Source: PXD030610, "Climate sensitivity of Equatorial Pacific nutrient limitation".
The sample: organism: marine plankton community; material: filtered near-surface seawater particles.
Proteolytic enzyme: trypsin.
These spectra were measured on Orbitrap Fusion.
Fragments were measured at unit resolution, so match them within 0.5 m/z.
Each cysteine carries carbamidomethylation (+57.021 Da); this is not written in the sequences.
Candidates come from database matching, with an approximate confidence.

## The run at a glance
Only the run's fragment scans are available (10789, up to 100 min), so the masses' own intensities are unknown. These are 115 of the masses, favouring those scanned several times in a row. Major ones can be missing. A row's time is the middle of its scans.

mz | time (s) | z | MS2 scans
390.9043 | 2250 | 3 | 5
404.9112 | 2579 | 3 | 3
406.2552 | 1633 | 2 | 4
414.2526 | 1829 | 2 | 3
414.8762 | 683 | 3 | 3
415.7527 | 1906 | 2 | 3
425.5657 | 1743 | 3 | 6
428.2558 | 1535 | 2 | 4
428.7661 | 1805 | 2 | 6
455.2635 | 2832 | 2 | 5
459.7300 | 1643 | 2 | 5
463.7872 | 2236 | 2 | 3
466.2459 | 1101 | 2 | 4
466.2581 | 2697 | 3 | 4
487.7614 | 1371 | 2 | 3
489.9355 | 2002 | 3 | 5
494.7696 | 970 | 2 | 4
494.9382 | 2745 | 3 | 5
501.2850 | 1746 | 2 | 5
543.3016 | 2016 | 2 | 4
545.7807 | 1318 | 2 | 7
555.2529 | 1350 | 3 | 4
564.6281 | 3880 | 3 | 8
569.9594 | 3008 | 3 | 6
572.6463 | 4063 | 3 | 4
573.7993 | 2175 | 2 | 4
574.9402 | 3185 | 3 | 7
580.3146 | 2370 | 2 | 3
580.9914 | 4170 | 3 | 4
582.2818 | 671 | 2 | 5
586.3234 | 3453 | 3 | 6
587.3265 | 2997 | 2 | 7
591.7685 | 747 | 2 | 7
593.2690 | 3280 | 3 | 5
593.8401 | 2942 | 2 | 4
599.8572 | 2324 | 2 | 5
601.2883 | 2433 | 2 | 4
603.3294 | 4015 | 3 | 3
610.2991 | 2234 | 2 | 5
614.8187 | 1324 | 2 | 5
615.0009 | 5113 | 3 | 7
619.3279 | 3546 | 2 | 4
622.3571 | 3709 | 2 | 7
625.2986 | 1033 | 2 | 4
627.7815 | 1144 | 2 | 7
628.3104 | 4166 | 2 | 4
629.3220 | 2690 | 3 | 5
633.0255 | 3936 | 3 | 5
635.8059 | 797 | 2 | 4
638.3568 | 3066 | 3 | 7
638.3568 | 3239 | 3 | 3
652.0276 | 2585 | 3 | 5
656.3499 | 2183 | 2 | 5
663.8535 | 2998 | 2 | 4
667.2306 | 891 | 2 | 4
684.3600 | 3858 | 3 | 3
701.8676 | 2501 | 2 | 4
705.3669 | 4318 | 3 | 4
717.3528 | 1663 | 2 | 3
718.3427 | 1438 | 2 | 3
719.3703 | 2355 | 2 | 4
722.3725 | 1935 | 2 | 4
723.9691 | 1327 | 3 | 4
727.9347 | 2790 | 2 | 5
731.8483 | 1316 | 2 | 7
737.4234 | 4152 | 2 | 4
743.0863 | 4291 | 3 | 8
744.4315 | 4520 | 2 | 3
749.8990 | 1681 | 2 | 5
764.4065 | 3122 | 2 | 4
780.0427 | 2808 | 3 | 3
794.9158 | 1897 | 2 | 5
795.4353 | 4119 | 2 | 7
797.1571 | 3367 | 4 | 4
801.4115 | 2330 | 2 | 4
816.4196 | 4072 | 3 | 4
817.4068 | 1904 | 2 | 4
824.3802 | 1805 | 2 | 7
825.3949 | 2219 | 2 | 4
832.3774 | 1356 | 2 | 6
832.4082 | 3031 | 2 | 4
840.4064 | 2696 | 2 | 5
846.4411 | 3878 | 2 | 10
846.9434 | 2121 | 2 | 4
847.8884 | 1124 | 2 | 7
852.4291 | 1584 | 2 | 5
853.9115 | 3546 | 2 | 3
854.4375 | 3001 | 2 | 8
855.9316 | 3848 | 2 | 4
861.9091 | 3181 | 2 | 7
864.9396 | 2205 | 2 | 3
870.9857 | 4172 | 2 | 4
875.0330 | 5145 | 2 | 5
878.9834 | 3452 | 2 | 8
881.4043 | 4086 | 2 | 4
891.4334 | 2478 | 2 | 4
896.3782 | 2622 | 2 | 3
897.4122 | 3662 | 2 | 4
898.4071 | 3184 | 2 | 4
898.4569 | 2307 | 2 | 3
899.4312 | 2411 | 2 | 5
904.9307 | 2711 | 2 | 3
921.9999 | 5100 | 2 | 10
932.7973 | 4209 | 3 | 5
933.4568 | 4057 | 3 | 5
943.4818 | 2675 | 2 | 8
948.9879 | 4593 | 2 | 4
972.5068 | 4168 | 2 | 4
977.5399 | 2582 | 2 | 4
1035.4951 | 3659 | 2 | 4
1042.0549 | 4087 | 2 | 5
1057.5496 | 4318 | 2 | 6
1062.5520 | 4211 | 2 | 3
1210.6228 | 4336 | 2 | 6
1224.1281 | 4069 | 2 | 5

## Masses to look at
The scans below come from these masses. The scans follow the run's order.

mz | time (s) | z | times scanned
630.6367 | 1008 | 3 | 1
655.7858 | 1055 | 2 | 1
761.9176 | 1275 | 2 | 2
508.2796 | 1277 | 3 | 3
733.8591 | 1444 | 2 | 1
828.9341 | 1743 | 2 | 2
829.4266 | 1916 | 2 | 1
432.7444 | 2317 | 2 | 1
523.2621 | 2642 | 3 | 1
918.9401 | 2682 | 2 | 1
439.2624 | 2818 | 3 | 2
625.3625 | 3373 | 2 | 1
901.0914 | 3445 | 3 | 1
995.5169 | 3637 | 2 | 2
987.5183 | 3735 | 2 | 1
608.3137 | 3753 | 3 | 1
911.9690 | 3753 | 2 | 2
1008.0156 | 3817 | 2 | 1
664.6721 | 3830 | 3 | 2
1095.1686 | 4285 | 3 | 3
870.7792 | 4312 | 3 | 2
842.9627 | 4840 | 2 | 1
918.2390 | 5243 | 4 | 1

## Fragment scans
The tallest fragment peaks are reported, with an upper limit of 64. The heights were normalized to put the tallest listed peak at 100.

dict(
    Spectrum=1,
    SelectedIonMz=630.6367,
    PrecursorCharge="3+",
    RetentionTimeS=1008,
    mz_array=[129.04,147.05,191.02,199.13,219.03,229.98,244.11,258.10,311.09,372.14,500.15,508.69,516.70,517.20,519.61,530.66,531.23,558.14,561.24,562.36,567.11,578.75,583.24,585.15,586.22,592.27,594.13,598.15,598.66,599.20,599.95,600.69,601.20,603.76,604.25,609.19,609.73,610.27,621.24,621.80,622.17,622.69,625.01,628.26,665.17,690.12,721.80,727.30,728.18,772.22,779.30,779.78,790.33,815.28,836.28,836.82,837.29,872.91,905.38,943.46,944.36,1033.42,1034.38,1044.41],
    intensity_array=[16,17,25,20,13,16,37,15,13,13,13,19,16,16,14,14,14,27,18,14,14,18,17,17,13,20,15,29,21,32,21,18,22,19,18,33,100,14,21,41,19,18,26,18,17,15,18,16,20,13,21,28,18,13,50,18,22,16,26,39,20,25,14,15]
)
Best hit: M(ox)ANDLEEQSEVQQKPK
ID confidence: 0.99
Runners-up: n/a
Peak labels:
147.05: y1
244.11: y2
372.14: y3
500.15: y4
628.26: y5
727.30: y6
943.46: y8
601.20: y10^2
721.80: y12^2
779.78: y13^2
836.28: y14^2
219.03: b2
561.24: b5
690.12: b6
191.02: a2
944.36: y8 iso1

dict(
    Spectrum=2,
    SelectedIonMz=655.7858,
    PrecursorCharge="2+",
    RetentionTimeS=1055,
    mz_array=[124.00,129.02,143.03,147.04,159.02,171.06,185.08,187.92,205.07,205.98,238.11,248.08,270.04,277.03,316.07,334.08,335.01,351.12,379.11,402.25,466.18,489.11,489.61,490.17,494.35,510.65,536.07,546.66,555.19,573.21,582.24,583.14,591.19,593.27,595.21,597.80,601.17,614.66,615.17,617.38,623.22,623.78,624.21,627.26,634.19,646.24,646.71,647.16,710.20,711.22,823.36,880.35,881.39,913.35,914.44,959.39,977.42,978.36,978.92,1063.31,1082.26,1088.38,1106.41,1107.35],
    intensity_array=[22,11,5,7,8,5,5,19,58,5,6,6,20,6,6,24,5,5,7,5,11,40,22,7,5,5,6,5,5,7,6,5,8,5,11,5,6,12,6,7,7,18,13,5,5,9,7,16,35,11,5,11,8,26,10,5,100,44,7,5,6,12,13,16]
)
Best hit: GM(ox)EPGIDEAM(ox)TK
ID confidence: 0.99
Runners-up: n/a
Peak labels:
147.04: y1
248.08: y2
466.18: y4
595.21: y5
710.20: y6
823.36: y7
880.35: y8
977.42: y9
489.11: y9^2
1106.41: y10
627.26: y11^2
205.07: b2
334.08: b3
601.17: b6
1063.31: b10
129.02: y1-18
959.39: y9-18
1088.38: y10-18
316.07: b3-18
573.21: a6
646.71: prec-18^2
711.22: y6 iso1
978.36: y9 iso1

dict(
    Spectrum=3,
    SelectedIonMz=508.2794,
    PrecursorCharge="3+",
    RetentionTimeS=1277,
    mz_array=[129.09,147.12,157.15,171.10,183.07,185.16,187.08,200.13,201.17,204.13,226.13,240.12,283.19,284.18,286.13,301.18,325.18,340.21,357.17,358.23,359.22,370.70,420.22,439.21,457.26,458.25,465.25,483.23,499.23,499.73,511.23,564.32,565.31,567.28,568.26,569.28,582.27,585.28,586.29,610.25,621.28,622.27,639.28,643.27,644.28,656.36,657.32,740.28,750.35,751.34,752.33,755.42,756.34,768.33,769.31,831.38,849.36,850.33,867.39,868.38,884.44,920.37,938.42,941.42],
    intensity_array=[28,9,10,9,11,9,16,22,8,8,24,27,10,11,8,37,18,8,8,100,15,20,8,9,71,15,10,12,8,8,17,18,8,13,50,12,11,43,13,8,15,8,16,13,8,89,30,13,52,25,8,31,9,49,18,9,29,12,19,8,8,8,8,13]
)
Best hit: EKPQVGEVAQVGPGK
ID confidence: 0.99
Runners-up: n/a
Peak labels:
147.12: y1
204.13: y2
301.18: y3
358.23: y4
457.26: y5
585.28: y6
656.36: y7
755.42: y8
884.44: y9
941.42: y10
483.23: b4
582.27: b5
639.28: b6
768.33: b7
867.39: b8
938.42: b9
129.09: y1-18
187.08: y2-17
283.19: y3-18
284.18: y3-17
340.21: y4-18
439.21: y5-18
567.28: y6-18
568.26: y6-17
240.12: b2-18
564.32: b5-18
621.28: b6-18
750.35: b7-18
920.37: b9-18
465.25: b4-18 or y14^3
359.22: y4 iso1
458.25: y5 iso1
569.28: y6-17 iso1
586.29: y6 iso1
657.32: y7 iso1
751.34: b7-18 iso1
756.34: y8 iso1
769.31: b7 iso1
868.38: b8 iso1

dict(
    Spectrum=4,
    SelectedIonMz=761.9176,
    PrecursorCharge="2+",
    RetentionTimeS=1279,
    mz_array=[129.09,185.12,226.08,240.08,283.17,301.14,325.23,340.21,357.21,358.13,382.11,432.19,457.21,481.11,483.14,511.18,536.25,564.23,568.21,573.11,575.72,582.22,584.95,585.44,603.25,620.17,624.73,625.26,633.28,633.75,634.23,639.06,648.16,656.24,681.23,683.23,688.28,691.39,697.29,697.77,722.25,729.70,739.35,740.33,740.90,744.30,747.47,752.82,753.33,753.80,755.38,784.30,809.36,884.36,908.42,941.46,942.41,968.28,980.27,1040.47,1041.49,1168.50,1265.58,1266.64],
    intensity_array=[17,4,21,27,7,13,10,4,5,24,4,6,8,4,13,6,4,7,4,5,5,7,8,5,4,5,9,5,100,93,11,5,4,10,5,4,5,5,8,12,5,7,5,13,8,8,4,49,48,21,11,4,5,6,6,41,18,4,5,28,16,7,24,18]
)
The same neutral mass as scan 3, at another charge and at about the same time. Recurring here: scan 3's b5, y3, y4, y5, y7, y8, y9 and y10.
Best hit: EKPQVGEVAQVGPGK
ID confidence: 0.99
Runners-up: n/a
Peak labels:
301.14: y3
358.13: y4
457.21: y5
656.24: y7
755.38: y8
884.36: y9
941.46: y10
1040.47: y11
1168.50: y12
584.95: y12^2
1265.58: y13
633.28: y13^2
697.77: y14^2
483.14: b4
582.22: b5
129.09: y1-18
283.17: y3-18
568.21: y6-17
240.08: b2-18
564.23: b5-18
740.33: a7
752.82: prec-18^2
942.41: y10 iso1
1041.49: y11 iso1
1266.64: y13 iso1

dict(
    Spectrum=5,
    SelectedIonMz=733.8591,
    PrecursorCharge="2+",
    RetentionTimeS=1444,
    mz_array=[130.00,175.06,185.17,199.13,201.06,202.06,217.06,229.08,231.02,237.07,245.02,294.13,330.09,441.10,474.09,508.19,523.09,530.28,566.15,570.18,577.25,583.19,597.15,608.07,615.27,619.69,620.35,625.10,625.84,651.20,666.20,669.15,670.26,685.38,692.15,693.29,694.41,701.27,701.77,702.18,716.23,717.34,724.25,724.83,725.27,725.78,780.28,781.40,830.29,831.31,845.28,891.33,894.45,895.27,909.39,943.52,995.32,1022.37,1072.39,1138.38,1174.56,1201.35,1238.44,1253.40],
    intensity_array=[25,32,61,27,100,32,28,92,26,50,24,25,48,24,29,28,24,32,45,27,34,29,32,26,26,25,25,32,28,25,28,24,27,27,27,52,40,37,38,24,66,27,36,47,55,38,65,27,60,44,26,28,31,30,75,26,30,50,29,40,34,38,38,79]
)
Best hit: VETDLESGQTIM(ox)K
ID confidence: 0.99
Runners-up: n/a
Peak labels:
294.13: y2
508.19: y4
693.29: y6
780.28: y7
909.39: y8
1022.37: y9
1238.44: y11
619.69: y11^2
229.08: b2
330.09: b3
130.00: y1-17
891.33: y8-18
669.15: b6-18
201.06: a2
724.83: prec-18^2
781.40: y7 iso1

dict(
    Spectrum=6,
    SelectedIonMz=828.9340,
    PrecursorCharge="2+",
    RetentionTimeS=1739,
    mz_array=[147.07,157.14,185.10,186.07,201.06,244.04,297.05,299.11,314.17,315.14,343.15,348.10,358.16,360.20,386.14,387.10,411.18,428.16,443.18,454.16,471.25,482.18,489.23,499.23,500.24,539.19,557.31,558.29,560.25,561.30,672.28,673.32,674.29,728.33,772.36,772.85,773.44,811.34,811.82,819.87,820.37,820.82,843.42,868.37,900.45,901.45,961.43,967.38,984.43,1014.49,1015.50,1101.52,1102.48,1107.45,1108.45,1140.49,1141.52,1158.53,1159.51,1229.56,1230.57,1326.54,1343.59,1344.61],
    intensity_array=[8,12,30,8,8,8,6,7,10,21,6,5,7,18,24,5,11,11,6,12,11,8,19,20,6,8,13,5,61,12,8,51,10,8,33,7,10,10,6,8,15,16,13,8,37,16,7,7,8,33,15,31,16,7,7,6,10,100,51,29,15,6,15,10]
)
Best hit: IAENAGSNGAVIAENVK
ID confidence: 0.99
Runners-up: n/a
Peak labels:
147.07: y1
360.20: y3
489.23: y4
560.25: y5
673.32: y6
772.36: y7
843.42: y8
900.45: y9
1014.49: y10
1101.52: y11
1158.53: y12
1229.56: y13
1343.59: y14
672.28: y14^2
772.85: y16^2
185.10: b2
314.17: b3
428.16: b4
499.23: b5
984.43: b11
343.15: y3-17
1141.52: y12-17
1326.54: y14-17
297.05: b3-17
411.18: b4-17
482.18: b5-17
539.19: b6-17
868.37: b10-17
967.38: b11-17
157.14: a2
471.25: a5 or y4-18
819.87: prec-18^2
820.82: prec-17^2
500.24: b5 iso1
561.30: y5 iso1
674.29: y6 iso1
901.45: y9 iso1
1015.50: y10 iso1
1102.48: y11 iso1
1159.51: y12 iso1
1230.57: y13 iso1
1344.61: y14 iso1

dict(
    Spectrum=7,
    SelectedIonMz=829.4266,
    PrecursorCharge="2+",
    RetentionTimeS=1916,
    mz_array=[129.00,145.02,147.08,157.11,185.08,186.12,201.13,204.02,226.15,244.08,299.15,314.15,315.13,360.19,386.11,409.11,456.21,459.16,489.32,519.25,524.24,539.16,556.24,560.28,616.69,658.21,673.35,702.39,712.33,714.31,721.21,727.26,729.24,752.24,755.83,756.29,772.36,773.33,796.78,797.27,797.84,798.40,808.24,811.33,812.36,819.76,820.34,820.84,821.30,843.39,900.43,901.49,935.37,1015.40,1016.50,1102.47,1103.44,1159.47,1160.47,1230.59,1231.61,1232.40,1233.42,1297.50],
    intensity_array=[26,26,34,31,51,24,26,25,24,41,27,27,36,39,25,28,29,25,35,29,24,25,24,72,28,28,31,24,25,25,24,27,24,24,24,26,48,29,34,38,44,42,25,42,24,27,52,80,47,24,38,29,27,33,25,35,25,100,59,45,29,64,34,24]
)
Against scan 6, this peptide measures about 0.99 Da heavier. Shared peaks include scan 6's y1, y3, y4, y5, y6, y7, y8 and y9.
Best hit: IAENAGSN(deam)GAVIAENVK
ID confidence: 0.98
Runners-up: n/a
Peak labels:
147.08: y1
360.19: y3
489.32: y4
560.28: y5
673.35: y6
772.36: y7
843.39: y8
900.43: y9
1015.40: y10
1102.47: y11
1159.47: y12
1230.59: y13
185.08: b2
314.15: b3
556.24: b6
129.00: y1-18
539.16: b6-17
797.27: b9-18
157.11: a2
820.84: prec-18^2
773.33: y7 iso1
1016.50: y10 iso1
1103.44: y11 iso1
1160.47: y12 iso1
1231.61: y13 iso1

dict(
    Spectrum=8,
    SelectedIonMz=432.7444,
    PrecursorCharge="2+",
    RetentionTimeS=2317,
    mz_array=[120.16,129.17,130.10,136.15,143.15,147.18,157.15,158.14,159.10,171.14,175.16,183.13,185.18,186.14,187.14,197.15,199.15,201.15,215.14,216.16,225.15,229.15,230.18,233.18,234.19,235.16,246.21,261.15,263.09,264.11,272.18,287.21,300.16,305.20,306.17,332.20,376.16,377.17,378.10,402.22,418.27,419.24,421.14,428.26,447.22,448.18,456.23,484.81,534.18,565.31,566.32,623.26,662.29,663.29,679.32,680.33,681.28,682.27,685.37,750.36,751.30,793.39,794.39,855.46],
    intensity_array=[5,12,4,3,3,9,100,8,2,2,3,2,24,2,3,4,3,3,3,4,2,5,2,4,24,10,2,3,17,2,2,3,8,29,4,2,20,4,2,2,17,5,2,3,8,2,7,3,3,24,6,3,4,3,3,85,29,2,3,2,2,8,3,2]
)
Best hit: ALDFIASK
ID confidence: 0.98
Runners-up: n/a
Peak labels:
147.18: y1
234.19: y2
305.20: y3
418.27: y4
565.31: y5
680.33: y6
793.39: y7
185.18: b2
300.16: b3
447.22: b4
129.17: y1-18
216.16: y2-18
287.21: y3-18
662.29: y6-18
157.15: a2
272.18: a3
120.16: immonium F
448.18: b4 iso1
566.32: y5 iso1
681.28: y6 iso1
794.39: y7 iso1

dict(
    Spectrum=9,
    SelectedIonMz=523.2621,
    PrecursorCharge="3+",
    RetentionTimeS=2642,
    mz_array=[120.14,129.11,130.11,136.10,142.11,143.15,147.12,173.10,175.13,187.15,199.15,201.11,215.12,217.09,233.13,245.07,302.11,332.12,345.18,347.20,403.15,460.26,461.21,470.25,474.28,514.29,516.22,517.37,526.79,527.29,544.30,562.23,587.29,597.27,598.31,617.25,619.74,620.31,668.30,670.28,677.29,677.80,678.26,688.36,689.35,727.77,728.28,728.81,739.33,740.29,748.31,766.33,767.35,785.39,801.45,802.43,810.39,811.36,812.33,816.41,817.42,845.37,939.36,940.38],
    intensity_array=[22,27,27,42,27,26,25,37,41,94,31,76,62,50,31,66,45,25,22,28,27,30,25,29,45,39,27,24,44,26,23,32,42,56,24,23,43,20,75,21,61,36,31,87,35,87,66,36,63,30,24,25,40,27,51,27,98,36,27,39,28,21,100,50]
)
Best hit: ITDDALEAAAHLGDR
ID confidence: 0.99
Runners-up: n/a
Peak labels:
175.13: y1
347.20: y3
460.26: y4
597.27: y5
668.30: y6
739.33: y7
810.39: y8
939.36: y9
470.25: y9^2
526.79: y10^2
562.23: y11^2
619.74: y12^2
677.29: y13^2
727.77: y14^2
215.12: b2
516.22: b5
187.15: a2
302.11: a3
598.31: y5 iso1
740.29: y7 iso1
811.36: y8 iso1
940.38: y9 iso1

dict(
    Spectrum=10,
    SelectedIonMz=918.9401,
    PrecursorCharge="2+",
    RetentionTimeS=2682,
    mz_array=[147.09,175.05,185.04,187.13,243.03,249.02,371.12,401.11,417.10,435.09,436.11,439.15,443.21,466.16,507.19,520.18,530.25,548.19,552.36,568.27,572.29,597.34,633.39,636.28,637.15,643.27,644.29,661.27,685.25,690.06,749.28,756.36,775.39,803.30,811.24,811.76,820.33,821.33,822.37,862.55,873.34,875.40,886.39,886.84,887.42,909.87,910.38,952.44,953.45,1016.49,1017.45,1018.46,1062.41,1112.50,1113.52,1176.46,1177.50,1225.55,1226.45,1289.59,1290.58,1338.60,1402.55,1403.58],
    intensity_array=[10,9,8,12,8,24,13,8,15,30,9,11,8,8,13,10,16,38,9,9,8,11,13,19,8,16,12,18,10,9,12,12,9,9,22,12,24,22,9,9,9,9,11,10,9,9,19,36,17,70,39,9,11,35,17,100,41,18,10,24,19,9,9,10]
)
Best hit: M(ox)TGELICPVAIEQGM(ox)R
ID confidence: 0.99
Runners-up: n/a
Peak labels:
175.05: y1
507.19: y4
636.28: y5
749.28: y6
820.33: y7
1016.49: y9
1176.46: y10
1289.59: y11
1402.55: y12
249.02: b2
435.09: b4
548.19: b5
661.27: b6
821.33: b7
417.10: b4-18
530.25: b5-18
643.27: b6-18
520.18: a5
803.30: b7-18 or y7-17
909.87: prec-18^2
436.11: b4 iso1
637.15: y5 iso1
822.37: b7 iso1
1177.50: y10 iso1
1290.58: y11 iso1
1403.58: y12 iso1

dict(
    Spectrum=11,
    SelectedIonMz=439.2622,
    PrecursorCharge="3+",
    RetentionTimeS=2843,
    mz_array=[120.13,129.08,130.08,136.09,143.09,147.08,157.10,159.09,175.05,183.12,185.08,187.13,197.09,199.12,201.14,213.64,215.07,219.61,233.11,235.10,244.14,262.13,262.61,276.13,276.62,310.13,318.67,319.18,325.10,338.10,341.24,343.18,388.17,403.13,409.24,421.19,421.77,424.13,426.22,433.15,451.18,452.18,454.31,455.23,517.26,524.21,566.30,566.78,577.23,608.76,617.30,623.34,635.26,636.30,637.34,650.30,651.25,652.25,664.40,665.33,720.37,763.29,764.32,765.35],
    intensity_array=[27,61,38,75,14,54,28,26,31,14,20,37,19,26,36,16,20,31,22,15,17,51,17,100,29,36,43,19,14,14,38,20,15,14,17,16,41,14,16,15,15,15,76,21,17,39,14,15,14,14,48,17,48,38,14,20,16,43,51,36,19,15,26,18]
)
Best hit: ALRLPLQDVYK
ID confidence: 0.99
Runners-up: n/a
Peak labels:
147.08: y1
310.13: y2
409.24: y3
524.21: y4
262.61: y4^2
652.25: y5
566.78: y9^2
623.34: y10^2
185.08: b2
341.24: b3
276.13: b5^2
664.40: b6
129.08: y1-18
157.10: a2
454.31: b4 or b8^2
136.09: immonium Y

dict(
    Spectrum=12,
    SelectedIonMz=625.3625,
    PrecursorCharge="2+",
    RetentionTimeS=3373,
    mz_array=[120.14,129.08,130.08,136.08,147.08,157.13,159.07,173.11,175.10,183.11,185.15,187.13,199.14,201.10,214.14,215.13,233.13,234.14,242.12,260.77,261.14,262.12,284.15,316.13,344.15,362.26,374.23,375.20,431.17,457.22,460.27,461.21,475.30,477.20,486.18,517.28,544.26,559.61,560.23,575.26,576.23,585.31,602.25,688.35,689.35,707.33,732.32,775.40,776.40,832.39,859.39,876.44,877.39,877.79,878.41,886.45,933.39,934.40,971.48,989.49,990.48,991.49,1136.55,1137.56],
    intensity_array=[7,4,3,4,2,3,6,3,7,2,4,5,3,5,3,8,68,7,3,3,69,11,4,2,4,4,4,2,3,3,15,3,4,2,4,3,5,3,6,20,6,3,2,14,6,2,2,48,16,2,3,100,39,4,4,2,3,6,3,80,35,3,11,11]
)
Best hit: IFITSIDSVVR
ID confidence: 0.99
Runners-up: n/a
Peak labels:
175.10: y1
460.27: y4
575.26: y5
688.35: y6
775.40: y7
876.44: y8
989.49: y9
1136.55: y10
261.14: b2
374.23: b3
475.30: b4
157.13: y1-18
971.48: y9-18
457.22: b4-18
544.26: b5-18
233.13: a2
120.14: immonium F
461.21: y4 iso1
576.23: y5 iso1
689.35: y6 iso1
776.40: y7 iso1
990.48: y9 iso1

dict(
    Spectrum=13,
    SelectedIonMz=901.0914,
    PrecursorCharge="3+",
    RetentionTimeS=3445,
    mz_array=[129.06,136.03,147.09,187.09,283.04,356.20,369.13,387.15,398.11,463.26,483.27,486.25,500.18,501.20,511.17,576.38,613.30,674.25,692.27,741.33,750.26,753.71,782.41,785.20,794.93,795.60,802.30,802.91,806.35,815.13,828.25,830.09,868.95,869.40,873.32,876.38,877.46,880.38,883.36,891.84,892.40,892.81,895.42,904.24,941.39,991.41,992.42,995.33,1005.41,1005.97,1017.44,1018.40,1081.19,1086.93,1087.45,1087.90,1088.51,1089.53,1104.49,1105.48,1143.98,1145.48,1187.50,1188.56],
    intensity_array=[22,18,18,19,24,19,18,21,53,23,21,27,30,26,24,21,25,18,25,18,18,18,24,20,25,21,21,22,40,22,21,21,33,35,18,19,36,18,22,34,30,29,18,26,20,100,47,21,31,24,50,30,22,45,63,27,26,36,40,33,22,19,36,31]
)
Best hit: EGNDLYEEFKESGVINADDLTQSK
ID confidence: 0.99
Runners-up: n/a
Peak labels:
147.09: y1
463.26: y4
576.38: y5
806.35: y7
877.46: y8
991.41: y9
1104.49: y10
802.91: y15^2
876.38: y16^2
941.39: y17^2
1005.41: y18^2
1087.45: y19^2
1143.98: y20^2
187.09: b2
692.27: b6
613.30: b10^2
750.26: b13^2
129.06: y1-18
283.04: b3-18
398.11: b4-18
511.17: b5-18
895.42: prec-18^3
136.03: immonium Y
992.42: y9 iso1
1105.48: y10 iso1

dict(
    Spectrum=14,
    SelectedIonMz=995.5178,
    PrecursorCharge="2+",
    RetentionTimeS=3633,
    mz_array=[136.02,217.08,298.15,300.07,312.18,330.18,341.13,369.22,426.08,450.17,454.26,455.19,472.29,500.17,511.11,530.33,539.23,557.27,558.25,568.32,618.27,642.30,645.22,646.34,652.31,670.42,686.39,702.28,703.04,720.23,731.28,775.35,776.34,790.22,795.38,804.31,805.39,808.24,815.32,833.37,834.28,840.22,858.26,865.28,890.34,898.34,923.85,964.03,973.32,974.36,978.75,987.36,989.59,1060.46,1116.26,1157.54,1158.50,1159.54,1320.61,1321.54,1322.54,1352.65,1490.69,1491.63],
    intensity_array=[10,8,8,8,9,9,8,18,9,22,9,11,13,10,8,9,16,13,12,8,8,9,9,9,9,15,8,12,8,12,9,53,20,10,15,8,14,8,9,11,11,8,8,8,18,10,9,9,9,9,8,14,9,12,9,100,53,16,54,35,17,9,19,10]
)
Best hit: GIAEKGIYPAVDPLDSTSR picked at isotope +1
ID confidence: 0.90
Runners-up: n/a
Peak labels:
450.17: y4
775.35: y7
890.34: y8
1060.46: y10
1157.54: y11
1320.61: y12
1490.69: y14
865.28: y16-18^2
539.23: b6-17
652.31: b7-17
815.32: b8-17
804.31: a8
136.02: immonium Y
776.34: y7 iso1
1158.50: y11 iso1
1321.54: y12 iso1
1491.63: y14 iso1

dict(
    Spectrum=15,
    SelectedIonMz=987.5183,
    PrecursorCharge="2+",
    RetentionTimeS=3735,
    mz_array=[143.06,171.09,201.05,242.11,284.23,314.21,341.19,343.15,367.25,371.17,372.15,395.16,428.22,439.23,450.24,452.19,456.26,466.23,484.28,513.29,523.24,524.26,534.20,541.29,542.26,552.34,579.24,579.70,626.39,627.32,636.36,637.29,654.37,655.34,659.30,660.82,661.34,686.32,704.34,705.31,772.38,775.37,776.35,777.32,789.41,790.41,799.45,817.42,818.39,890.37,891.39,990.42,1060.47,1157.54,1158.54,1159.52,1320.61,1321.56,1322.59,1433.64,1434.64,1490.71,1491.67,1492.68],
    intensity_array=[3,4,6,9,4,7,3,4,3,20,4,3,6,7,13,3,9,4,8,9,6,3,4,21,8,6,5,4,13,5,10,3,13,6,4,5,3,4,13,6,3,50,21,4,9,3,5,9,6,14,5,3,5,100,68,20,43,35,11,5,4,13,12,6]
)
Best hit: GIAELGIYPAVDPLDSSSR(me)
ID confidence: 0.55
Runners-up: GIAELGIYPAVDPLD(me)SSSR (confidence 0.35)
Peak labels, assuming the first:
450.24: y4
775.37: y7
890.37: y8
1060.47: y10
1157.54: y11
579.24: y11^2
1320.61: y12
660.82: y12^2
1433.64: y13
1490.71: y14
242.11: b3
371.17: b4
484.28: b5
541.29: b6
654.37: b7
817.42: b8
466.23: b5-18
523.24: b6-18
636.36: b7-18
799.45: b8-18
143.06: a2
343.15: a4
456.26: a5
513.29: a6
626.39: a7
789.41: a8
372.15: b4 iso1
542.26: b6 iso1
655.34: b7 iso1
776.35: y7 iso1
818.39: b8 iso1
891.39: y8 iso1
1158.54: y11 iso1
1321.56: y12 iso1
1434.64: y13 iso1
1491.67: y14 iso1

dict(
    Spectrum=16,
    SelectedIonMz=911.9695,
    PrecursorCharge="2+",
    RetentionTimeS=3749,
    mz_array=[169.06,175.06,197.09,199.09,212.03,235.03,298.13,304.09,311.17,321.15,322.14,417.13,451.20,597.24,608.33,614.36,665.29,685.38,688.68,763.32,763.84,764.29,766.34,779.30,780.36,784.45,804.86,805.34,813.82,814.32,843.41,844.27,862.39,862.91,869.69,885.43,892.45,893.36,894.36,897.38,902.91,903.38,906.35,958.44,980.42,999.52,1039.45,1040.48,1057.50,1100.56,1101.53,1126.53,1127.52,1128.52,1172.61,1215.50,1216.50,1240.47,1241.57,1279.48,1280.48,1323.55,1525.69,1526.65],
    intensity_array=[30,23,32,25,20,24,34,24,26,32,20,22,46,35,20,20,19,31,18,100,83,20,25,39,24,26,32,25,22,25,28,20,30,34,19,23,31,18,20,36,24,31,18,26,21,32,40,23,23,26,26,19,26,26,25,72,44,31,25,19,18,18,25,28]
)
Best hit: VPTPNVSAVDFVFESSK
ID confidence: 0.99
Runners-up: n/a
Peak labels:
321.15: y3
597.24: y5
843.41: y7
958.44: y8
1057.50: y9
1128.52: y10
1215.50: y11
1525.69: y14
763.32: y14^2
813.82: y15^2
862.91: y16^2
197.09: b2
298.13: b3
608.33: b6
766.34: b8
980.42: b10
1127.52: b11
304.09: y3-17
169.06: a2
903.38: prec-18^2
1216.50: y11 iso1
1526.65: y14 iso1

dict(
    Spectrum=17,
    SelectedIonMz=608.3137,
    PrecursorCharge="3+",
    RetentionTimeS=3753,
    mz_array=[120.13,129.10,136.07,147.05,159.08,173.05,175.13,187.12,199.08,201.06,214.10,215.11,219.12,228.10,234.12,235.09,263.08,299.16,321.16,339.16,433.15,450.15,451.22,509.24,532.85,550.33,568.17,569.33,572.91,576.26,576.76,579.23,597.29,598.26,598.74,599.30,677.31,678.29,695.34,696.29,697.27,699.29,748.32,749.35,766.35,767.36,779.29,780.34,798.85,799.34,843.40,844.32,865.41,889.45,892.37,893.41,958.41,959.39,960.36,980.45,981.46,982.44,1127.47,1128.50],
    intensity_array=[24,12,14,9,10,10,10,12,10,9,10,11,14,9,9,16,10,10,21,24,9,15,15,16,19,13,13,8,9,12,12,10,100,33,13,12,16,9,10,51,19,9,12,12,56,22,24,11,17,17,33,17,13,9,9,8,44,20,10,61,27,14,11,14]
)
Same neutral mass as scan 16, in a different charge state and at about the same time. The peaks in common include that scan's b8, b10, b11, y3, y5, y7, y8 and y10.
Best hit: VPTPNVSAVDFVFESSK
ID confidence: 0.99
Runners-up: n/a
Peak labels:
147.05: y1
234.12: y2
321.16: y3
450.15: y4
597.29: y5
299.16: y5^2
696.29: y6
843.40: y7
958.41: y8
1128.50: y10
509.24: b5
695.34: b7
766.35: b8
865.41: b9
980.45: b10
1127.47: b11
129.10: y1-18
579.23: y5-18
677.31: b7-18
748.32: b8-18
433.15: y4-17 or b9^2
120.13: immonium F
598.26: y5 iso1
678.29: b7-18 iso1
697.27: y6 iso1
767.36: b8 iso1
844.32: y7 iso1
959.39: y8 iso1
981.46: b10 iso1

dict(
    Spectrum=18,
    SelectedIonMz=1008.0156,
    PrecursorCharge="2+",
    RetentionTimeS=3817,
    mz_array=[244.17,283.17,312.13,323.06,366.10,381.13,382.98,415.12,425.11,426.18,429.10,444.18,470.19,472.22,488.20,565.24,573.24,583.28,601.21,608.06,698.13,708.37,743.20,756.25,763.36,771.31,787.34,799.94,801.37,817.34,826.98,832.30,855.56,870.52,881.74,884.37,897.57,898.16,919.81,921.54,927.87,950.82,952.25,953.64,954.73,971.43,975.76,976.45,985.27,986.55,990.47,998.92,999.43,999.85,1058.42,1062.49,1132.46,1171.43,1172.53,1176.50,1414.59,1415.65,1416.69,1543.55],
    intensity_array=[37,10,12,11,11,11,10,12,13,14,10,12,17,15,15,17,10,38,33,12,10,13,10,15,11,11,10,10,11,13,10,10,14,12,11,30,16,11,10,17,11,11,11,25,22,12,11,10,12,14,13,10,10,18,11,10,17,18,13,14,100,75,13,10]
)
Best hit: LGTSLEPGQFTPWEDIPK
ID confidence: 0.99
Runners-up: n/a
Peak labels:
787.34: y6
884.37: y7
985.27: y8
1132.46: y9
1414.59: y12
698.13: b7
583.28: b6-18
444.18: a5
573.24: a6
244.17: y2 or a3
472.22: y4 or b5
601.21: y5 or b6
1543.55: y13 or b14
998.92: prec-18^2
1415.65: y12 iso1

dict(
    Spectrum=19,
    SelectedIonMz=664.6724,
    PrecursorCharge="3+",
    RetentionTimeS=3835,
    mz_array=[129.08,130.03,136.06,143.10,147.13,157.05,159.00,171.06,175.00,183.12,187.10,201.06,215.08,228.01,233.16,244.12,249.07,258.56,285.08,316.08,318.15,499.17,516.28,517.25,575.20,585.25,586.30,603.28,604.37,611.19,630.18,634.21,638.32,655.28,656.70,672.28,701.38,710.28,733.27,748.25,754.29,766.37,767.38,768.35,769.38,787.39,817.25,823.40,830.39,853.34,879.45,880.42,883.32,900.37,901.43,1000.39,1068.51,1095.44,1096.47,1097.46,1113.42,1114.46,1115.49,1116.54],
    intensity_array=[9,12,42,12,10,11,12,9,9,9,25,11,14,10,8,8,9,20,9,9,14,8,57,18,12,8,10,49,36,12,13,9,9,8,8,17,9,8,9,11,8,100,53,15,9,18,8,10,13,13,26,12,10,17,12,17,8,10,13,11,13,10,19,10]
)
Best hit: GLNAQWTDGGLLYSPPFR
ID confidence: 0.99
Runners-up: n/a
Peak labels:
175.00: y1
516.28: y4
603.28: y5
766.37: y6
879.45: y7
171.06: b2
285.08: b3
1000.39: b10
1113.42: b11
787.39: b15^2
157.05: y1-18
585.25: y5-18
586.30: y5-17
754.29: b7-17
900.37: b17-18^2
143.10: a2
136.06: immonium Y
159.00: immonium W
517.25: y4 iso1
767.38: y6 iso1
880.42: y7 iso1
1114.46: b11 iso1

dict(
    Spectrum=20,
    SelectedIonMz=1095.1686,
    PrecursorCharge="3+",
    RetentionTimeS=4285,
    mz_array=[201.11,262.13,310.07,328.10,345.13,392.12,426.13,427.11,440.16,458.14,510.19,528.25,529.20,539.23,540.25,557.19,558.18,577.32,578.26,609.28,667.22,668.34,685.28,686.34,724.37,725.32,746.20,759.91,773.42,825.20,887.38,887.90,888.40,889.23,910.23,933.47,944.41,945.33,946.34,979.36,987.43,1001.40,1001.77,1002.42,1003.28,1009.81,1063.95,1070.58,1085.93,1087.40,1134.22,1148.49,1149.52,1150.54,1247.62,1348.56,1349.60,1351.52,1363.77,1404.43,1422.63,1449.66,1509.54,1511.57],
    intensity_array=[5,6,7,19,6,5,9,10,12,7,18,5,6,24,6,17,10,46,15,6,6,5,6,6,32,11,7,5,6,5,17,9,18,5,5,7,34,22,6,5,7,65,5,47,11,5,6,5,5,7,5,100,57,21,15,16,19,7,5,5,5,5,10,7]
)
Best hit: GTIDAVQSDDDSM(ox)ASPTEVTVFGGYFPFASR
ID confidence: 0.99
Runners-up: n/a
Peak labels:
262.13: y2
577.32: y5
724.37: y6
944.41: y8
1001.40: y9
1148.49: y10
1247.62: y11
1348.56: y12
888.40: y16^2
458.14: b5
557.19: b6
685.28: b7
1351.52: b13
1422.63: b14
1509.54: b15
1511.57: b29^2
440.16: b5-18
539.23: b6-18
746.20: b15-18^2
529.20: a6
887.38: y7 or b9
540.25: b6-18 iso1
578.26: y5 iso1
725.32: y6 iso1
945.33: y8 iso1
1149.52: y10 iso1

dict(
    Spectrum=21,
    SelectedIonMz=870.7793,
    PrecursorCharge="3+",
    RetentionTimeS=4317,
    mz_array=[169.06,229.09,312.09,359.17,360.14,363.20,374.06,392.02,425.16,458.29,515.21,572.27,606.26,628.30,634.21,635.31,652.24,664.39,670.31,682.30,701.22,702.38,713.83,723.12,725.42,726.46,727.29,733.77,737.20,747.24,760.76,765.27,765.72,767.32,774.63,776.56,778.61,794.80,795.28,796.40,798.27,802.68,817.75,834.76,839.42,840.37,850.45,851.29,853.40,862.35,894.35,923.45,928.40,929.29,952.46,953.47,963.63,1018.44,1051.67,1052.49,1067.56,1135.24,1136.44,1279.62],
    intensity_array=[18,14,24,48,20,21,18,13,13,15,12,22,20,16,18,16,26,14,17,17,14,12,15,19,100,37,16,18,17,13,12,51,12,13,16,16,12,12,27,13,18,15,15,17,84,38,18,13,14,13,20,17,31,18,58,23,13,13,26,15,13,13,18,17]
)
Best hit: EDM(ox)PYLPDGTPVDIVLNPLGVPSR
ID confidence: 0.99
Runners-up: n/a
Peak labels:
359.17: y3
458.29: y4
515.21: y5
628.30: y6
725.42: y7
363.20: y7^2
839.42: y8
952.46: y9
1051.67: y10
1279.62: y12
817.75: y16^2
923.45: y18^2
392.02: b3
652.24: b5
765.27: b6
862.35: b7
374.06: b3-18
634.21: b5-18
747.24: b6-18
726.46: y7 iso1
840.37: y8 iso1
953.47: y9 iso1
1052.49: y10 iso1

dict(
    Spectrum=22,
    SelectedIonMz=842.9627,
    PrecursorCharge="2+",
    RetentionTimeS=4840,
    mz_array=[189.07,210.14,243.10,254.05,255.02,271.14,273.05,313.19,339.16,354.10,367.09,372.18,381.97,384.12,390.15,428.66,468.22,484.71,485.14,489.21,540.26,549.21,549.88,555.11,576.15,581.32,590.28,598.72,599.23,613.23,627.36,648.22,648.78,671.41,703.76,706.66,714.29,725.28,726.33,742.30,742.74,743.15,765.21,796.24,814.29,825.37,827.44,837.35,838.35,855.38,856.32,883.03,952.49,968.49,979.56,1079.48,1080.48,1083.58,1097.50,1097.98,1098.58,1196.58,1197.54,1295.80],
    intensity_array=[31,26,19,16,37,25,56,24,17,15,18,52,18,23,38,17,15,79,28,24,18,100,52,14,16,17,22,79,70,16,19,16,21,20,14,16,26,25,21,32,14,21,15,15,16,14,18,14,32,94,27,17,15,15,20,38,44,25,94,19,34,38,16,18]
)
Best hit: QAAITQEILEVVGGSAV
ID confidence: 0.99
Runners-up: n/a
Peak labels:
189.07: y2
390.15: y5
489.21: y6
271.14: b3
384.12: b4
485.14: b5
613.23: b6
742.30: b7
855.38: b8
968.49: b9
1097.50: b10
1196.58: b11
1295.80: b12
254.05: b3-17
367.09: b4-17
468.22: b5-17
725.28: b7-17
837.35: b8-18
838.35: b8-17
1079.48: b10-18
1080.48: b10-17
243.10: a3
714.29: a7
827.44: a8
856.32: b8 iso1
1197.54: b11 iso1

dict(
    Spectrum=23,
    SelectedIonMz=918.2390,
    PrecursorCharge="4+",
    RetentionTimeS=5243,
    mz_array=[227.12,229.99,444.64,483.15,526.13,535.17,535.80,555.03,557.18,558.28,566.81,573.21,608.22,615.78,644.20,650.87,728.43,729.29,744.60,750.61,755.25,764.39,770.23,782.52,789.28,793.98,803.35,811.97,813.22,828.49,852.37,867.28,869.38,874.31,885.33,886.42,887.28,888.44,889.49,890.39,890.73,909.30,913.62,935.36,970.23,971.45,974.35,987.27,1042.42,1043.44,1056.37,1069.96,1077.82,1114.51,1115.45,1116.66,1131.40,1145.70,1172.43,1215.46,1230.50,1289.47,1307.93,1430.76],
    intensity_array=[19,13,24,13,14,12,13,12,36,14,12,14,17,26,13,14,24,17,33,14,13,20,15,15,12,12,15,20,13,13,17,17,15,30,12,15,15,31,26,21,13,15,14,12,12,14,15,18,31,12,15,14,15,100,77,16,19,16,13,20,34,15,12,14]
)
Best hit: LFSENPDAISGVILEPIVGNAGFITPEPGFLEGLR picked at isotope +1
ID confidence: 0.85
Runners-up: n/a
Peak labels:
888.44: y8
444.64: y8^2
1114.51: y10
1215.46: y11
608.22: y11^2
1042.42: y20^2
803.35: b7
874.31: b8
987.27: b9
1131.40: b11
1230.50: b12
573.21: b5-18
1056.37: b10-18
1430.76: b28-18^2
913.62: prec-18^4
1115.45: y10 iso1

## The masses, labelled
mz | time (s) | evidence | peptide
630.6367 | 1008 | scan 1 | M(ox)ANDLEEQSEVQQKPK
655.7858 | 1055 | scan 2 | GM(ox)EPGIDEAM(ox)TK
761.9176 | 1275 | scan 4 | EKPQVGEVAQVGPGK
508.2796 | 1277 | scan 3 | EKPQVGEVAQVGPGK
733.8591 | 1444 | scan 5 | VETDLESGQTIM(ox)K
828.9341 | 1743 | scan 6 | IAENAGSNGAVIAENVK
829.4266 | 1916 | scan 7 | IAENAGSN(deam)GAVIAENVK
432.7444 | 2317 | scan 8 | ALDFIASK
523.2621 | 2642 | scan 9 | ITDDALEAAAHLGDR
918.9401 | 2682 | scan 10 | M(ox)TGELICPVAIEQGM(ox)R
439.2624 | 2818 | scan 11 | ALRLPLQDVYK
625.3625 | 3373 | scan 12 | IFITSIDSVVR
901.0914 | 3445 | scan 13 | EGNDLYEEFKESGVINADDLTQSK
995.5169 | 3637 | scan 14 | GIAEKGIYPAVDPLDSTSR picked at isotope +1
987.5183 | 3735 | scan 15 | GIAELGIYPAVDPLDSSSR(me) (site uncertain)
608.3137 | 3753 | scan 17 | VPTPNVSAVDFVFESSK
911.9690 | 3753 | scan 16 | VPTPNVSAVDFVFESSK
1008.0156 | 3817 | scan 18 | LGTSLEPGQFTPWEDIPK
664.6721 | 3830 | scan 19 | GLNAQWTDGGLLYSPPFR
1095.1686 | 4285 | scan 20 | GTIDAVQSDDDSM(ox)ASPTEVTVFGGYFPFASR
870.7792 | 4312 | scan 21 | EDM(ox)PYLPDGTPVDIVLNPLGVPSR
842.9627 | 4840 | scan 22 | QAAITQEILEVVGGSAV
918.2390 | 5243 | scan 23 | LFSENPDAISGVILEPIVGNAGFITPEPGFLEGLR picked at isotope +1